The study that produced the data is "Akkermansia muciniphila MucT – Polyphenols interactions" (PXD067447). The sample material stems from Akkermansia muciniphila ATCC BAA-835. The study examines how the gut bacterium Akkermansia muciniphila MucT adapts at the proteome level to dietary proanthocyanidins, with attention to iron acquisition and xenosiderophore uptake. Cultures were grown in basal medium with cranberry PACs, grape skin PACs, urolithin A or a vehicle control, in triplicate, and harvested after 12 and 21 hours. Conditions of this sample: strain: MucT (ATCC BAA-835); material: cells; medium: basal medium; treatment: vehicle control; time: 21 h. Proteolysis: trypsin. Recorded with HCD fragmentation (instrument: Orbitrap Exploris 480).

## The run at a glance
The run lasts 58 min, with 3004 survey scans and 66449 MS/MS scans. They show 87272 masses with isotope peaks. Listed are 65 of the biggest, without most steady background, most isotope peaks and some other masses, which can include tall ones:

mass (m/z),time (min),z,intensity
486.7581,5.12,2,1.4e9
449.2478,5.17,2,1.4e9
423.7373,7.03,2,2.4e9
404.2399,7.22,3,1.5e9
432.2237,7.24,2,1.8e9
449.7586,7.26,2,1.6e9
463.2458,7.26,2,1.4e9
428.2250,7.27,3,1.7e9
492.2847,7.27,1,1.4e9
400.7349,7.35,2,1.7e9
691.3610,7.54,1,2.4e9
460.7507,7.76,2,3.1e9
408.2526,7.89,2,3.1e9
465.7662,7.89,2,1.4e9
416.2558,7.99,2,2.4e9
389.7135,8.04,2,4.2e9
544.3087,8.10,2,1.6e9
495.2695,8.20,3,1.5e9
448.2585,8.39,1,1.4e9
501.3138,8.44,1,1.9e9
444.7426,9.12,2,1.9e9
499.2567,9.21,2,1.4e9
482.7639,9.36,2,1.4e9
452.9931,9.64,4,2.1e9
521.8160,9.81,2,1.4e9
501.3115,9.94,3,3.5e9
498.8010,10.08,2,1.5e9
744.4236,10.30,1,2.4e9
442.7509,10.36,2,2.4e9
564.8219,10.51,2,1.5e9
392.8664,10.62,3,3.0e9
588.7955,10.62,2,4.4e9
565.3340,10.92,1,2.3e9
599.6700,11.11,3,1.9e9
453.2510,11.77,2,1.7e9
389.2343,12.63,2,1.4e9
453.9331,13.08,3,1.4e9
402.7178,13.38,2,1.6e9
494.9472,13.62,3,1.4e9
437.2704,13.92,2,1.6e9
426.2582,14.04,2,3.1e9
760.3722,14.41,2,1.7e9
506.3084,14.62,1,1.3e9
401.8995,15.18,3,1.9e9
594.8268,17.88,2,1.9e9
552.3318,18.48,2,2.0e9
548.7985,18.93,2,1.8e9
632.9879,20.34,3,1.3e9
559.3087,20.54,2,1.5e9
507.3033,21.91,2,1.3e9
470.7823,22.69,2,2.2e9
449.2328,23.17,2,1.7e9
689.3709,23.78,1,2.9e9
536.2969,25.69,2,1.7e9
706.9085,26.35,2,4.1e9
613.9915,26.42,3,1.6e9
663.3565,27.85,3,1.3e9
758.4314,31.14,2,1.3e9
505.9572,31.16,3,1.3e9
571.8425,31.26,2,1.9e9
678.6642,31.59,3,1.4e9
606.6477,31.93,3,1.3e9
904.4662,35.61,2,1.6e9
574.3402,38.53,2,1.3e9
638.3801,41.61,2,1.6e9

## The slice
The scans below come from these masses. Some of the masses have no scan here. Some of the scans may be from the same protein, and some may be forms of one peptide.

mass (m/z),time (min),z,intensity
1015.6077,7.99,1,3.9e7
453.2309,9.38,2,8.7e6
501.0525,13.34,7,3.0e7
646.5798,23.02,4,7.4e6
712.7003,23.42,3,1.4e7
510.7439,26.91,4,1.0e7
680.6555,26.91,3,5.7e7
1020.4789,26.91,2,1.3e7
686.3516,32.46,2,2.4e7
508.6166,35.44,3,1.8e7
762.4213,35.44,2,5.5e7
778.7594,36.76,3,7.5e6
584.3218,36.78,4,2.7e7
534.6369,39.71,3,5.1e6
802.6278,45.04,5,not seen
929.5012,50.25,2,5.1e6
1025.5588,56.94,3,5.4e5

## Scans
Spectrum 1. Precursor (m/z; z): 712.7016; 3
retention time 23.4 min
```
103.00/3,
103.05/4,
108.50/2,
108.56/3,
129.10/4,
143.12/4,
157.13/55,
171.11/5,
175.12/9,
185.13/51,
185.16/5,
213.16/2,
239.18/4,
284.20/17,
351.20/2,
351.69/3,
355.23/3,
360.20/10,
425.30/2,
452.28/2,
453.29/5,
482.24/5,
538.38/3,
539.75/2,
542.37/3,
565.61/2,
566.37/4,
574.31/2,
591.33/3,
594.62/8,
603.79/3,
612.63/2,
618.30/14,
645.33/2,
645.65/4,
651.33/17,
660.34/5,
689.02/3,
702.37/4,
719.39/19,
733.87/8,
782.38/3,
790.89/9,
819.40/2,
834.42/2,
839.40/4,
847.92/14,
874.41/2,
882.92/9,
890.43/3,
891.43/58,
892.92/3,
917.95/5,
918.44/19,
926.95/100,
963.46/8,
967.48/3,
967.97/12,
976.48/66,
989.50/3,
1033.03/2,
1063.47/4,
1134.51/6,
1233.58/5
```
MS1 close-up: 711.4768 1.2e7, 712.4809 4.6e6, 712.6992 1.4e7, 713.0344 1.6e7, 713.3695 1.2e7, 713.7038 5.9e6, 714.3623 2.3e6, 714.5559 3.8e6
Best candidate: ALVASNNFLKDEDQPYRR
Estimated confidence: confident, 99%
Protein: Tetratricopeptide TPR_2 repeat protein (Amuc_1240, B2URI0)
Peak identities: 143.12: int VA-CO | 157.13: a2 | 171.11: int VA | 175.12: y1 | 185.13: b2 | 185.16: int LV-CO | 213.16: int LV | 284.20: b3 | 351.69: y5-NH3²⁺ | 355.23: b4 | 360.20: y5²⁺ | 482.24: y7²⁺ | 539.75: y8²⁺ | 574.31: y4-NH3 | 591.33: y4 | 603.79: y9²⁺ | 618.30: y15³⁺ | 651.33: y16³⁺ | 660.34: y10²⁺ | 689.02: y17³⁺ | 702.37: y5-NH3 | 719.39: y5 | 733.87: y11²⁺ | 782.38: y12-NH3²⁺ | 790.89: y12²⁺ | 834.42: y6 | 839.40: y13-NH3²⁺ | 847.92: y13²⁺ | 882.92: y14-NH3²⁺ | 891.43: y14²⁺ | 917.95: y15-H2O²⁺ | 918.44: y15-NH3²⁺ | 926.95: y15²⁺ | 963.46: y7 | 967.48: y16-H2O²⁺ | 967.97: y16-NH3²⁺ | 976.48: y16²⁺ | 1033.03: y17²⁺

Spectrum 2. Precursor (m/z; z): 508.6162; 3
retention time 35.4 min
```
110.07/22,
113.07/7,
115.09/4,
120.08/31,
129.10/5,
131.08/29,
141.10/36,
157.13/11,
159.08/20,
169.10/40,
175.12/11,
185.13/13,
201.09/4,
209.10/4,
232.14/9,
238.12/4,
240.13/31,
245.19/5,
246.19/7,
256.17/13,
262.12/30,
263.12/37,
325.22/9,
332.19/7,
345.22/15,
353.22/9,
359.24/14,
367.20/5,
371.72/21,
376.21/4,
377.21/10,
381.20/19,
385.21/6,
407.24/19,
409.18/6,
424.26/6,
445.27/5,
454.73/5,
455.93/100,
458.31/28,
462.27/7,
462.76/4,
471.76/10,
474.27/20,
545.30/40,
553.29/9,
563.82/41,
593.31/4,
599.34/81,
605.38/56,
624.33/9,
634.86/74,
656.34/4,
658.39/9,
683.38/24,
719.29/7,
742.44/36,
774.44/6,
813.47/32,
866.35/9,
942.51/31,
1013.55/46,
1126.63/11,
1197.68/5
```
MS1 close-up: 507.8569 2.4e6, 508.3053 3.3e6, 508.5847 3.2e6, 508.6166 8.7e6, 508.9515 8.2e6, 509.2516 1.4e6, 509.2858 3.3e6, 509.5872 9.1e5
Best candidate: ASPAALAEAHFLLGR
Estimated confidence: confident, 99%
Protein: Tetratricopeptide TPR_2 repeat protein (Amuc_1240, B2URI0)
Peak identities: 110.07: immonium H | 120.08: immonium F | 131.08: a2 | 141.10: int PA-CO | 157.13: int AL-CO | 159.08: b2 | 169.10: int PA | 175.12: y1 | 185.13: int AL | 201.09: int AE | 209.10: int AH | 232.14: y2 | 238.12: b3-H2O | 240.13: int PAA | 256.17: int AAL | 345.22: y3 | 353.22: int PAAL | 371.72: y6²⁺ | 385.21: int ALAE | 407.24: y7²⁺ | 409.18: int AEAH | 424.26: int PAALA | 455.93: y13³⁺ | 458.31: y4 | 462.76: y8-H2O²⁺ | 471.76: y8²⁺ | 553.29: int PAALAE | 563.82: y10²⁺ | 599.34: y11²⁺ | 605.38: y5 | 634.86: y12²⁺ | 683.38: y13²⁺ | 742.44: y6 | 813.47: y7 | 942.51: y8 | 1013.55: y9 | 1126.63: y10 | 1197.68: y11

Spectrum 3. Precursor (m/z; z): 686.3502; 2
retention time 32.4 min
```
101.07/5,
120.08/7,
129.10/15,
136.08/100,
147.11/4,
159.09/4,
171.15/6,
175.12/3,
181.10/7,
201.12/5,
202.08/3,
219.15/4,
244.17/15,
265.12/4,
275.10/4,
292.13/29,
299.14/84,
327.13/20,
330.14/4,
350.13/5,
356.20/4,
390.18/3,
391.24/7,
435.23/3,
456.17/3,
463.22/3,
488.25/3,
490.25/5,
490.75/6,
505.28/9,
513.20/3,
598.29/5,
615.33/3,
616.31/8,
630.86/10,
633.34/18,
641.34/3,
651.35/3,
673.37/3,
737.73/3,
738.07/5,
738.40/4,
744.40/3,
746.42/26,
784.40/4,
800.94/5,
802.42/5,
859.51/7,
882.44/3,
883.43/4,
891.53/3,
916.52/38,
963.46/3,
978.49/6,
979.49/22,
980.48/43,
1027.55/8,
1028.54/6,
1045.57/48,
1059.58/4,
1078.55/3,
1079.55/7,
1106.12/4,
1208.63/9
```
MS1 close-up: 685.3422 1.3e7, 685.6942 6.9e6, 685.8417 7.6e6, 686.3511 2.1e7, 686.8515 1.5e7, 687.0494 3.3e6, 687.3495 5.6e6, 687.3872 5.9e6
Best candidate: YYEGLIQNFPK
Estimated confidence: confident, 99%
Protein: Tetratricopeptide TPR_2 repeat protein (Amuc_1240, B2URI0)
Peak identities: 101.07: immonium Q | 120.08: immonium F | 129.10: y1-H2O | 136.08: immonium Y | 147.11: y1 | 244.17: y2 | 299.14: a2 | 327.13: b2 | 350.13: int YEG | 356.20: int IQN | 390.18: int QNF | 456.17: b3 | 463.22: int YEGL | 488.25: y4-NH3 | 505.28: y4 | 513.20: b4 | 616.31: y5-NH3 | 633.34: y5 | 746.42: y6 | 859.51: y7 | 916.52: y8 | 963.46: b8-H2O | 1027.55: y9-H2O | 1028.54: y9-NH3 | 1045.57: y9 | 1208.63: y10

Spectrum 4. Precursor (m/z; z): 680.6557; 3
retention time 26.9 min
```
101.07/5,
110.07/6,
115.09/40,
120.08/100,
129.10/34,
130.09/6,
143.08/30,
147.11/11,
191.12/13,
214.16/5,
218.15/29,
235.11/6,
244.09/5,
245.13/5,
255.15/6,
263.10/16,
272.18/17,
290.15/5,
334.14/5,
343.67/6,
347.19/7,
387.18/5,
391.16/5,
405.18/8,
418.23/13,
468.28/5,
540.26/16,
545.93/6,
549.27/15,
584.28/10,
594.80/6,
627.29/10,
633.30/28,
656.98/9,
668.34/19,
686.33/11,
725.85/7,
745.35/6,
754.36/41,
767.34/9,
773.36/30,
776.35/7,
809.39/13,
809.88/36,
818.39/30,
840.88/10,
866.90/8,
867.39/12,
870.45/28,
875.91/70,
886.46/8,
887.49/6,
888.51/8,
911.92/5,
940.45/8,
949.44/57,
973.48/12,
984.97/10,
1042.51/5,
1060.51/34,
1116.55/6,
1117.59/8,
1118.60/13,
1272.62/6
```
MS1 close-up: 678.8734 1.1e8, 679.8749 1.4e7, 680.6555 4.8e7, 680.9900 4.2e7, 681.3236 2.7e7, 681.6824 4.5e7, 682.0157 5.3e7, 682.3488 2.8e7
Best candidate: AAFDQGDFKSSISHMAEAK
Estimated confidence: confident, 99%
Protein: Tetratricopeptide TPR_2 repeat protein (Amuc_1240, B2URI0)
Peak identities: 101.07: immonium Q | 110.07: immonium H | 115.09: a2 | 120.08: immonium F | 129.10: y1-H2O | 130.09: y1-NH3 | 143.08: b2 | 147.11: y1 | 218.15: y2 | 235.11: int FD-CO | 244.09: int DQ | 263.10: int FD | 290.15: b3 | 334.14: int AFD | 343.67: y6²⁺ | 347.19: y3 | 387.18: y7²⁺ | 391.16: int FDQ | 405.18: b4 | 418.23: y4 | 549.27: y5 | 584.28: y16³⁺ | 594.80: y11²⁺ | 633.30: y17³⁺ | 656.98: y18³⁺ | 668.34: y12²⁺ | 686.33: y6 | 725.85: y13²⁺ | 745.35: y14-H2O²⁺ | 754.36: y14²⁺ | 773.36: y7 | 809.39: y15-H2O²⁺ | 809.88: y15-NH3²⁺ | 818.39: y15²⁺ | 866.90: y16-H2O²⁺ | 867.39: y16-NH3²⁺ | 875.91: y16²⁺ | 886.46: y8 | 949.44: y17²⁺ | 973.48: y9 | 984.97: y18²⁺ | 1060.51: y10

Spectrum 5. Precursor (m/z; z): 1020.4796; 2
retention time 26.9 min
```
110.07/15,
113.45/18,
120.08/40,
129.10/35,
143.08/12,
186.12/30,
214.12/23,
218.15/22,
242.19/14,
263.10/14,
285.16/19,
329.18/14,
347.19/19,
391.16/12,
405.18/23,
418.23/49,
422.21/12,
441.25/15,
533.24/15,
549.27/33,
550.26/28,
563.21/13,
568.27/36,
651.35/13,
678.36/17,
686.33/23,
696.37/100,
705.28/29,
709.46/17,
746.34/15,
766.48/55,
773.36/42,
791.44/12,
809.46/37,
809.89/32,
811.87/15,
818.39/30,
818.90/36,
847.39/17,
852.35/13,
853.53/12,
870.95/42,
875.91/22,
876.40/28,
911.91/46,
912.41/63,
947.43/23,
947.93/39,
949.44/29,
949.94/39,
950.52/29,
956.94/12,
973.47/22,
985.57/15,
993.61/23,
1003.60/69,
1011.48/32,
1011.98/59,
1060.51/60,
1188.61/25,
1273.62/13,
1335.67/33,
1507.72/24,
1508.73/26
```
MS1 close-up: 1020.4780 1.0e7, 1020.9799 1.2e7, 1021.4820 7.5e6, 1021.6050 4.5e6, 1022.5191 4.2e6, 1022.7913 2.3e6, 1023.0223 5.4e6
The same neutral mass as scan 4, in a different charge state and at about the same time. The peaks in common include that scan's y5, y6, y7, y9, y10, y15²⁺, y16²⁺ and y17²⁺.
Best candidate: AAFDQGDFKSSISHMAEAK
Estimated confidence: confident, 99%
Protein: Tetratricopeptide TPR_2 repeat protein (Amuc_1240, B2URI0)
Peak identities: 110.07: immonium H | 120.08: immonium F | 129.10: y1-H2O | 143.08: b2 | 218.15: y2 | 263.10: int FD | 329.18: y3-H2O | 347.19: y3 | 391.16: int FDQ | 405.18: b4 | 418.23: y4 | 533.24: b5 | 549.27: y5 | 686.33: y6 | 705.28: b7 | 746.34: b14²⁺ | 773.36: y7 | 809.89: y15-NH3²⁺ | 811.87: b15²⁺ | 818.39: y15²⁺ | 818.90: y15²⁺ isotope | 847.39: b16²⁺ | 852.35: b8 | 875.91: y16²⁺ | 876.40: y16²⁺ isotope | 911.91: b17²⁺ | 912.41: b17²⁺ isotope | 947.43: b18²⁺ | 947.93: b18²⁺ isotope | 949.44: y17²⁺ | 949.94: y17²⁺ isotope | 973.47: y9 | 1011.48: precursor-H2O²⁺ | 1011.98: precursor-NH3²⁺ | 1060.51: y10 | 1188.61: y11 | 1335.67: y12 | 1507.72: y14 | 1508.73: y14 isotope

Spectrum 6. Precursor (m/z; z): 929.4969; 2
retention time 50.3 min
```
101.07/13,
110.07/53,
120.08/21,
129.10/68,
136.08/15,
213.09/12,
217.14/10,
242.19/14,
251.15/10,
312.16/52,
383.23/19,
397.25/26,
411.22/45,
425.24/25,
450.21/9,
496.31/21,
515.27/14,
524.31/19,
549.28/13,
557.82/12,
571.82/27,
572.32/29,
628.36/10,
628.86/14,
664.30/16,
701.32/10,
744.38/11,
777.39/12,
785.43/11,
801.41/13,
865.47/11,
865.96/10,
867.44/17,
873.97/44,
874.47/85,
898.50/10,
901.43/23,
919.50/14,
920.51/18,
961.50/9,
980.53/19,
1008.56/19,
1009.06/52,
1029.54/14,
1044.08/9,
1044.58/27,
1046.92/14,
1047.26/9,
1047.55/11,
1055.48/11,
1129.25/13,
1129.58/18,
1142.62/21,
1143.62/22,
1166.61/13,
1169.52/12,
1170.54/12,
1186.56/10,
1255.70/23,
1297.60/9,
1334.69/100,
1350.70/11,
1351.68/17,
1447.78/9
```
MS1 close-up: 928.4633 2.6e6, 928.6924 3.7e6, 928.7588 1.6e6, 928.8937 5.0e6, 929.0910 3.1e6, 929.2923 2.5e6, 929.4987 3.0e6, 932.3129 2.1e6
Best candidate: VPDVIPAWLGLQAYGMK
Estimated confidence: probable, 90%
Protein: Tetratricopeptide TPR_2 repeat protein (Amuc_1240, B2URI0)
Peak identities: 101.07: immonium Q | 129.10: y1-H2O | 136.08: immonium Y | 312.16: b3 | 383.23: a4 | 411.22: b4 | 425.24: int PDVI | 496.31: a5 | 524.31: b5 | 867.44: y8 | 920.51: precursor-H2O²⁺ | 980.53: y9 | 1166.61: y10 | 1334.69: y12 | 1447.78: y13

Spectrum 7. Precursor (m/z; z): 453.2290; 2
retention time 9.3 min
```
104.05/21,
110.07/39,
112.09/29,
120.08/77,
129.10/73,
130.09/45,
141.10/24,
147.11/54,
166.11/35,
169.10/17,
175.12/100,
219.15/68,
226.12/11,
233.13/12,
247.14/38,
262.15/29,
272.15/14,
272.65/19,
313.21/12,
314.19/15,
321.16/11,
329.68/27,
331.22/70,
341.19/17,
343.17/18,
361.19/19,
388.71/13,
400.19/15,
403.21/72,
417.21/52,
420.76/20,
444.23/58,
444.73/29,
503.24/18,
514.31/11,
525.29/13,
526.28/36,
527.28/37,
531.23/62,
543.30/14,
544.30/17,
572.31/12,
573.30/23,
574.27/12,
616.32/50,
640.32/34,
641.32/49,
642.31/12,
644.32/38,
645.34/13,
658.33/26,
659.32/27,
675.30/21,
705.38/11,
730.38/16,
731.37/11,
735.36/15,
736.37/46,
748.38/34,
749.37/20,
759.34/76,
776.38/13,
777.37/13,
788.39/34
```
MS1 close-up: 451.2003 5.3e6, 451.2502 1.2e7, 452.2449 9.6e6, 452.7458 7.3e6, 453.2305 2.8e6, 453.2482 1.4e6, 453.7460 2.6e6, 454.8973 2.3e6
Best candidate: RADGMLDK
Estimated confidence: confident, 99%
Protein: Tetratricopeptide TPR_2 repeat protein (Amuc_1240, B2URI0)
Peak identities: 104.05: immonium M | 112.09: immonium R-NH3 | 129.10: y1-H2O | 130.09: y1-NH3 | 147.11: y1 | 343.17: b3 | 400.19: b4 | 503.24: a5 | 531.23: b5 | 616.32: a6 | 644.32: b6 | 759.34: b7

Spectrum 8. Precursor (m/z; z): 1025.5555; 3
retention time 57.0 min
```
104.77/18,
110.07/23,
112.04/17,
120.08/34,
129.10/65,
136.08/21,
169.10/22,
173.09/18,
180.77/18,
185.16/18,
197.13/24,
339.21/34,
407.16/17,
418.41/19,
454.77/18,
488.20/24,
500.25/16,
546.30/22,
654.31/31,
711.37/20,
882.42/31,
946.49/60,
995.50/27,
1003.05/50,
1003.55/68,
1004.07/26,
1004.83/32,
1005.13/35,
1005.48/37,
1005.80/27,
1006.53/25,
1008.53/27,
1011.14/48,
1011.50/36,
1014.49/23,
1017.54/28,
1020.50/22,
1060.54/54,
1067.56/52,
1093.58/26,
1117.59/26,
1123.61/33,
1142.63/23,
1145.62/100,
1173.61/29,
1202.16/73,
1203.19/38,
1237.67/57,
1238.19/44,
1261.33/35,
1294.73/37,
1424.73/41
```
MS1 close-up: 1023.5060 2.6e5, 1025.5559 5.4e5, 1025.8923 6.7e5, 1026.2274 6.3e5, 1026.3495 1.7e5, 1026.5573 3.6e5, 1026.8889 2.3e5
Best candidate: TAEDALALGVEGPLMASLKIVLGDISYAEK
Estimated confidence: probable, 90%
Protein: Tetratricopeptide TPR_2 repeat protein (Amuc_1240, B2URI0)
Peak identities: 129.10: y1-H2O | 136.08: immonium Y | 173.09: b2 | 488.20: b5 | 500.25: int PLMAS | 654.31: b7-H2O | 882.42: y8 | 995.50: y9 | 1003.05: y19²⁺ | 1003.55: y19²⁺ isotope | 1067.56: y20²⁺ | 1145.62: y22²⁺ | 1202.16: y23²⁺ | 1237.67: y24²⁺

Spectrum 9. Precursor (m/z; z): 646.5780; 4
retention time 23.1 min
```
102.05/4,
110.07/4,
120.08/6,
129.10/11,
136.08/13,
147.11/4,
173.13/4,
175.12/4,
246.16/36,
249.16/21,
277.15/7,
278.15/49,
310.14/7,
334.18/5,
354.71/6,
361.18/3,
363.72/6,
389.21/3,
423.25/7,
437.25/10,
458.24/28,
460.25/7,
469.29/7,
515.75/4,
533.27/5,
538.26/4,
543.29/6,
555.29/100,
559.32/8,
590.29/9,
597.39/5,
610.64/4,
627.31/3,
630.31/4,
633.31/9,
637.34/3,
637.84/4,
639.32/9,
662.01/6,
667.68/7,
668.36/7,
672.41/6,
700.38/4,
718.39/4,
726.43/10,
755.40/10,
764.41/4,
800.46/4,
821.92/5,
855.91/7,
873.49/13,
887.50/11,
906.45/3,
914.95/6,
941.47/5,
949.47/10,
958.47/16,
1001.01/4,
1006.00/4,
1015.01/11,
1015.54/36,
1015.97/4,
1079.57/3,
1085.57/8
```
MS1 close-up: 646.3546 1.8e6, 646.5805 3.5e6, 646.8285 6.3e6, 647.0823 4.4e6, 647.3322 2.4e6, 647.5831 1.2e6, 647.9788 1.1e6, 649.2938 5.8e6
Best candidate: ARLQKEFPDWKQDGESLPPDAR
Estimated confidence: confident, 99%
Protein: Tetratricopeptide TPR_2 repeat protein (Amuc_1240, B2URI0)
Peak identities: 102.05: immonium E | 120.08: immonium F | 175.12: y1 | 246.16: y2 | 278.15: y5²⁺ | 310.14: int PPD | 354.71: b6-H2O²⁺ | 361.18: y3 | 363.72: b6²⁺ | 437.25: b7²⁺ | 458.24: y4 | 469.29: b4 | 533.27: int QKEF | 538.26: y5-NH3 | 543.29: b9²⁺ | 555.29: y5 | 639.32: b16³⁺ | 700.38: b11²⁺ | 726.43: b6 | 755.40: y7 | 764.41: b12²⁺ | 821.92: b13²⁺ | 855.91: y15²⁺ | 873.49: b7 | 914.95: b15²⁺ | 941.47: y9 | 949.47: b16-H2O²⁺ | 958.47: b16²⁺ | 1006.00: b17-H2O²⁺ | 1015.01: b17²⁺ | 1085.57: b9
Likely co-fragmented peptide: YLGASQLVAGGGAK [z=2] - 147.11: y1 | 277.15: b2 | 334.18: b3 | 389.21: y5 | 460.25: y6 | 559.32: y7 | 672.41: y8 | 800.46: y9 | 887.50: y10

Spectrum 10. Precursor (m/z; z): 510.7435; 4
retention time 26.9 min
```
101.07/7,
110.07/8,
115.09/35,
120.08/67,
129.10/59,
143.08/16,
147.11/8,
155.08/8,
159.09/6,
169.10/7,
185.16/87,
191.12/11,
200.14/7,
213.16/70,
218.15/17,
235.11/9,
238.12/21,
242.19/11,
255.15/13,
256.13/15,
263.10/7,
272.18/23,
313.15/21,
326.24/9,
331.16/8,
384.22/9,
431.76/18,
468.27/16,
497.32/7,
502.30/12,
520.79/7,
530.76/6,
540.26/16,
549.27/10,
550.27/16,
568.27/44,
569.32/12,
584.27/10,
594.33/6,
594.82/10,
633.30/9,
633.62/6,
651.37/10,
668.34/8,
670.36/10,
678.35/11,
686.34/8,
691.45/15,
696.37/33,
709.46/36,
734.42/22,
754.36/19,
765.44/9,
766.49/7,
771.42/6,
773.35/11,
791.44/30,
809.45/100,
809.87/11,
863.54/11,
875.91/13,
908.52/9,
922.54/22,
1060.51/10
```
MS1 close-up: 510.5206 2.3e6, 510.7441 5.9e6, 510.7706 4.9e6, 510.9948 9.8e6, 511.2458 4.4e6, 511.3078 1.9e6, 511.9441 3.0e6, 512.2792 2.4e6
The same neutral mass as scan 5, at another charge and at about the same time. Recurring here: that scan's b2, y2, y5, y6, y7, y10 and y16²⁺.
Best candidate: AAFDQGDFKSSISHMAEAK
Estimated confidence: confident, 99%
Protein: Tetratricopeptide TPR_2 repeat protein (Amuc_1240, B2URI0)
Peak identities: 101.07: immonium Q | 110.07: immonium H | 115.09: a2 | 120.08: immonium F | 129.10: y1-H2O | 143.08: b2 | 147.11: y1 | 218.15: y2 | 530.76: y10²⁺ | 549.27: y5 | 584.27: y16³⁺ | 633.30: y17³⁺ | 668.34: y12²⁺ | 686.34: y6 | 754.36: y14²⁺ | 773.35: y7 | 809.87: y15-NH3²⁺ | 875.91: y16²⁺ | 1060.51: y10

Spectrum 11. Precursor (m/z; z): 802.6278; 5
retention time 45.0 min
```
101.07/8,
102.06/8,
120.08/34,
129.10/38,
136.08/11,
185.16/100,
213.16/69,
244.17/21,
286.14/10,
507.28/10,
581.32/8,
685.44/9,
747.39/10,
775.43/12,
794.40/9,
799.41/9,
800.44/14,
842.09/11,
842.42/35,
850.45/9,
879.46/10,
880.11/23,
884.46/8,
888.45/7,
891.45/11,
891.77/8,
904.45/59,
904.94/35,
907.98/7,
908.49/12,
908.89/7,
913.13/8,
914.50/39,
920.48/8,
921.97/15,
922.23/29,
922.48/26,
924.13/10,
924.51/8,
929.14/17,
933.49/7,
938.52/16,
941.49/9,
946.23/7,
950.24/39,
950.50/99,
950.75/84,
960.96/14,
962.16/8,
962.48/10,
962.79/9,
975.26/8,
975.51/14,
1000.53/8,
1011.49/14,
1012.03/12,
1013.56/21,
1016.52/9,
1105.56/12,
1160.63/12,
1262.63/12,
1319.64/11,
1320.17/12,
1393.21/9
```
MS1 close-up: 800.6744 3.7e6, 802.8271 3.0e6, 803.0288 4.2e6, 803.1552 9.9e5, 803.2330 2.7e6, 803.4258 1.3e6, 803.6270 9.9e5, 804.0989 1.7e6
Best candidate: IVLGDISYAEKKFDEAAKHYGVTAELFVNDAELKPK
Estimated confidence: possible, 60%
Other candidates: another sequence or form - possible, 40%
Protein: Tetratricopeptide TPR_2 repeat protein (Amuc_1240, B2URI0), if the peptide is right
Peak identities: 102.06: immonium E | 120.08: immonium F | 129.10: y1-H2O | 136.08: immonium Y | 185.16: a2 | 213.16: b2 | 244.17: y2 | 286.14: int LGD | 507.28: y9²⁺ | 914.50: y8 | 950.50: b26³⁺ | 1013.56: y9 | 1160.63: y10

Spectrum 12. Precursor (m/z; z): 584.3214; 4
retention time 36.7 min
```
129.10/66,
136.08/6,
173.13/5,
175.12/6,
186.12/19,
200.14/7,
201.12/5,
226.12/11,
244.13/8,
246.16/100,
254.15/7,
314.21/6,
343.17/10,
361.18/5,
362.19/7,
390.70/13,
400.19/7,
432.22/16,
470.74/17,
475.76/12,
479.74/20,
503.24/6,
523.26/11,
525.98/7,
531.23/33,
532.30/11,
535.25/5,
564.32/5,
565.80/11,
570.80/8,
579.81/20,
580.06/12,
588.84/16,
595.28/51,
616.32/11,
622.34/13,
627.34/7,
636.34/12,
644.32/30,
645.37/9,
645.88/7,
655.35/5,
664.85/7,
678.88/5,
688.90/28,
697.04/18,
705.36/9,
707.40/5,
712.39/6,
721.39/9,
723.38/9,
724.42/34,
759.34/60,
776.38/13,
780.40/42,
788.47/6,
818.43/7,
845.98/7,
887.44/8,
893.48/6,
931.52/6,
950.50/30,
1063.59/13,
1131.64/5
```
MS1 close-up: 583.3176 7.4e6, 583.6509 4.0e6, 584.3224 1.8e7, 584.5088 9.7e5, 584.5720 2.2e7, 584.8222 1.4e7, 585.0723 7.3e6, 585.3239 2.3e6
Against scan 7, the neutral mass is about 1428.81 Da heavier. The peaks in common include scan 7's b3, b4, b5, b6 and b7.
Best candidate: RADGMLDKASILLGLGKYADAR
Estimated confidence: confident, 99%
Protein: Tetratricopeptide TPR_2 repeat protein (Amuc_1240, B2URI0)
Peak identities: 136.08: immonium Y | 173.13: int SI-CO | 175.12: y1 | 186.12: int GK | 200.14: int KA | 201.12: int SI | 244.13: int DK | 246.16: y2 | 314.21: int SIL | 343.17: b3 | 361.18: y3 | 362.19: y6²⁺ | 390.70: y7²⁺ | 400.19: b4 | 432.22: y4 | 470.74: b9-H2O²⁺ | 475.76: y9²⁺ | 479.74: b9²⁺ | 503.24: a5 | 523.26: b10²⁺ | 525.98: y15³⁺ | 531.23: b5 | 532.30: y10²⁺ | 564.32: y16³⁺ | 570.80: b11-H2O²⁺ | 580.06: precursor-NH3⁴⁺ | 588.84: y11²⁺ | 595.28: y5 | 616.32: a6 | 627.34: b12-H2O²⁺ | 636.34: b12²⁺ | 644.32: b6 | 688.90: y13²⁺ | 697.04: b20³⁺ | 712.39: b14-H2O²⁺ | 721.39: b14²⁺ | 723.38: y6 | 724.42: y14²⁺ | 759.34: b7 | 780.40: y7 | 788.47: y15²⁺ | 845.98: y16²⁺ | 887.44: b8 | 893.48: y8 | 950.50: y9 | 1063.59: y10

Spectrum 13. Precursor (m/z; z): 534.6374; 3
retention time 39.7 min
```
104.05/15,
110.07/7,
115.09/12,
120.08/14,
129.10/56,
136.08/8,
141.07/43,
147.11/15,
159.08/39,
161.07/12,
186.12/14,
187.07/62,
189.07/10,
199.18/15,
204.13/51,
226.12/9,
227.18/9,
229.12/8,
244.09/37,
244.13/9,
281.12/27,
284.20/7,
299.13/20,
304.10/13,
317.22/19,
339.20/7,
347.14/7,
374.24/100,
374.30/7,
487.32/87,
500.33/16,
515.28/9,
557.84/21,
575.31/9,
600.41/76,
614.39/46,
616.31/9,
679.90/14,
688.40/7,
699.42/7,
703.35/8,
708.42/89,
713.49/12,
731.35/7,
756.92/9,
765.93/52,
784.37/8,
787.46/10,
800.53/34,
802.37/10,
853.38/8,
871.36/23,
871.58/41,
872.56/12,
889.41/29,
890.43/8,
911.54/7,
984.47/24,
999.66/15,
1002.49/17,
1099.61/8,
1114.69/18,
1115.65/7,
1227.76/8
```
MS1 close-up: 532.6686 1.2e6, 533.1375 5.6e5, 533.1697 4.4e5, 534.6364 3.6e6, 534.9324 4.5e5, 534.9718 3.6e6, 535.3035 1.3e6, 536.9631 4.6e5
Best candidate: ADGMLDKASILLGLGK
Estimated confidence: confident, 99%
Protein: Tetratricopeptide TPR_2 repeat protein (Amuc_1240, B2URI0)
Peak identities: 104.05: immonium M | 129.10: y1-H2O | 147.11: y1 | 159.08: a2 | 161.07: int GM-CO | 186.12: y2-H2O | 187.07: b2 | 189.07: int GM | 199.18: int IL-CO | 204.13: y2 | 227.18: int IL | 229.12: int LD | 244.09: b3 | 244.13: int DK | 284.20: int LLG | 304.10: int DGM | 317.22: y3 | 374.24: y4 | 487.32: y5 | 500.33: y10²⁺ | 557.84: y11²⁺ | 600.41: y6 | 614.39: y12²⁺ | 679.90: y13²⁺ | 699.42: y14-H2O²⁺ | 708.42: y14²⁺ | 713.49: y7 | 756.92: y15-H2O²⁺ | 765.93: y15²⁺ | 784.37: b8-H2O | 800.53: y8 | 802.37: b8 | 889.41: b9 | 984.47: b10-H2O | 999.66: y10 | 1002.49: b10 | 1114.69: y11 | 1227.76: y12

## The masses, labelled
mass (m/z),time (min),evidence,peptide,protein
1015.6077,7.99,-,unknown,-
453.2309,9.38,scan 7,RADGMLDK,Tetratricopeptide TPR_2 repeat protein (B2URI0)
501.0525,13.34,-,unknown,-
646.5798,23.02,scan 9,ARLQKEFPDWKQDGESLPPDAR,Tetratricopeptide TPR_2 repeat protein (B2URI0)
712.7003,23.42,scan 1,ALVASNNFLKDEDQPYRR,Tetratricopeptide TPR_2 repeat protein (B2URI0)
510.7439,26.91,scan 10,AAFDQGDFKSSISHMAEAK,Tetratricopeptide TPR_2 repeat protein (B2URI0)
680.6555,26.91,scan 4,AAFDQGDFKSSISHMAEAK,Tetratricopeptide TPR_2 repeat protein (B2URI0)
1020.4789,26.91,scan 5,AAFDQGDFKSSISHMAEAK,Tetratricopeptide TPR_2 repeat protein (B2URI0)
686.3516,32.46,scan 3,YYEGLIQNFPK,Tetratricopeptide TPR_2 repeat protein (B2URI0)
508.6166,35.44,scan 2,ASPAALAEAHFLLGR,Tetratricopeptide TPR_2 repeat protein (B2URI0)
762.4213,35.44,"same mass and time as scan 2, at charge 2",ASPAALAEAHFLLGR,Tetratricopeptide TPR_2 repeat protein (B2URI0)
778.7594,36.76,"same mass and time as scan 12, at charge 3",RADGMLDKASILLGLGKYADAR,Tetratricopeptide TPR_2 repeat protein (B2URI0)
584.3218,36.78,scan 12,RADGMLDKASILLGLGKYADAR,Tetratricopeptide TPR_2 repeat protein (B2URI0)
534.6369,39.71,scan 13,ADGMLDKASILLGLGK,Tetratricopeptide TPR_2 repeat protein (B2URI0)
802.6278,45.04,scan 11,IVLGDISYAEKKFDEAAKHYGVTAELFVNDAELKPK (uncertain),"Tetratricopeptide TPR_2 repeat protein (B2URI0), if the peptide is right"
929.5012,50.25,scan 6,VPDVIPAWLGLQAYGMK,Tetratricopeptide TPR_2 repeat protein (B2URI0)
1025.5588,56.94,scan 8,TAEDALALGVEGPLMASLKIVLGDISYAEK,Tetratricopeptide TPR_2 repeat protein (B2URI0)

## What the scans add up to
- Scans 1, 2, 3, 4, 5, 6, 7, 8, 9, 10, 12 and 13: 10 peptides of Tetratricopeptide TPR_2 repeat protein (Amuc_1240, B2URI0). These scans cover residues 509-553, 599-615, 657-695, 697-726 and 774-795 of its 795 residues. Scan 11 may belong here too.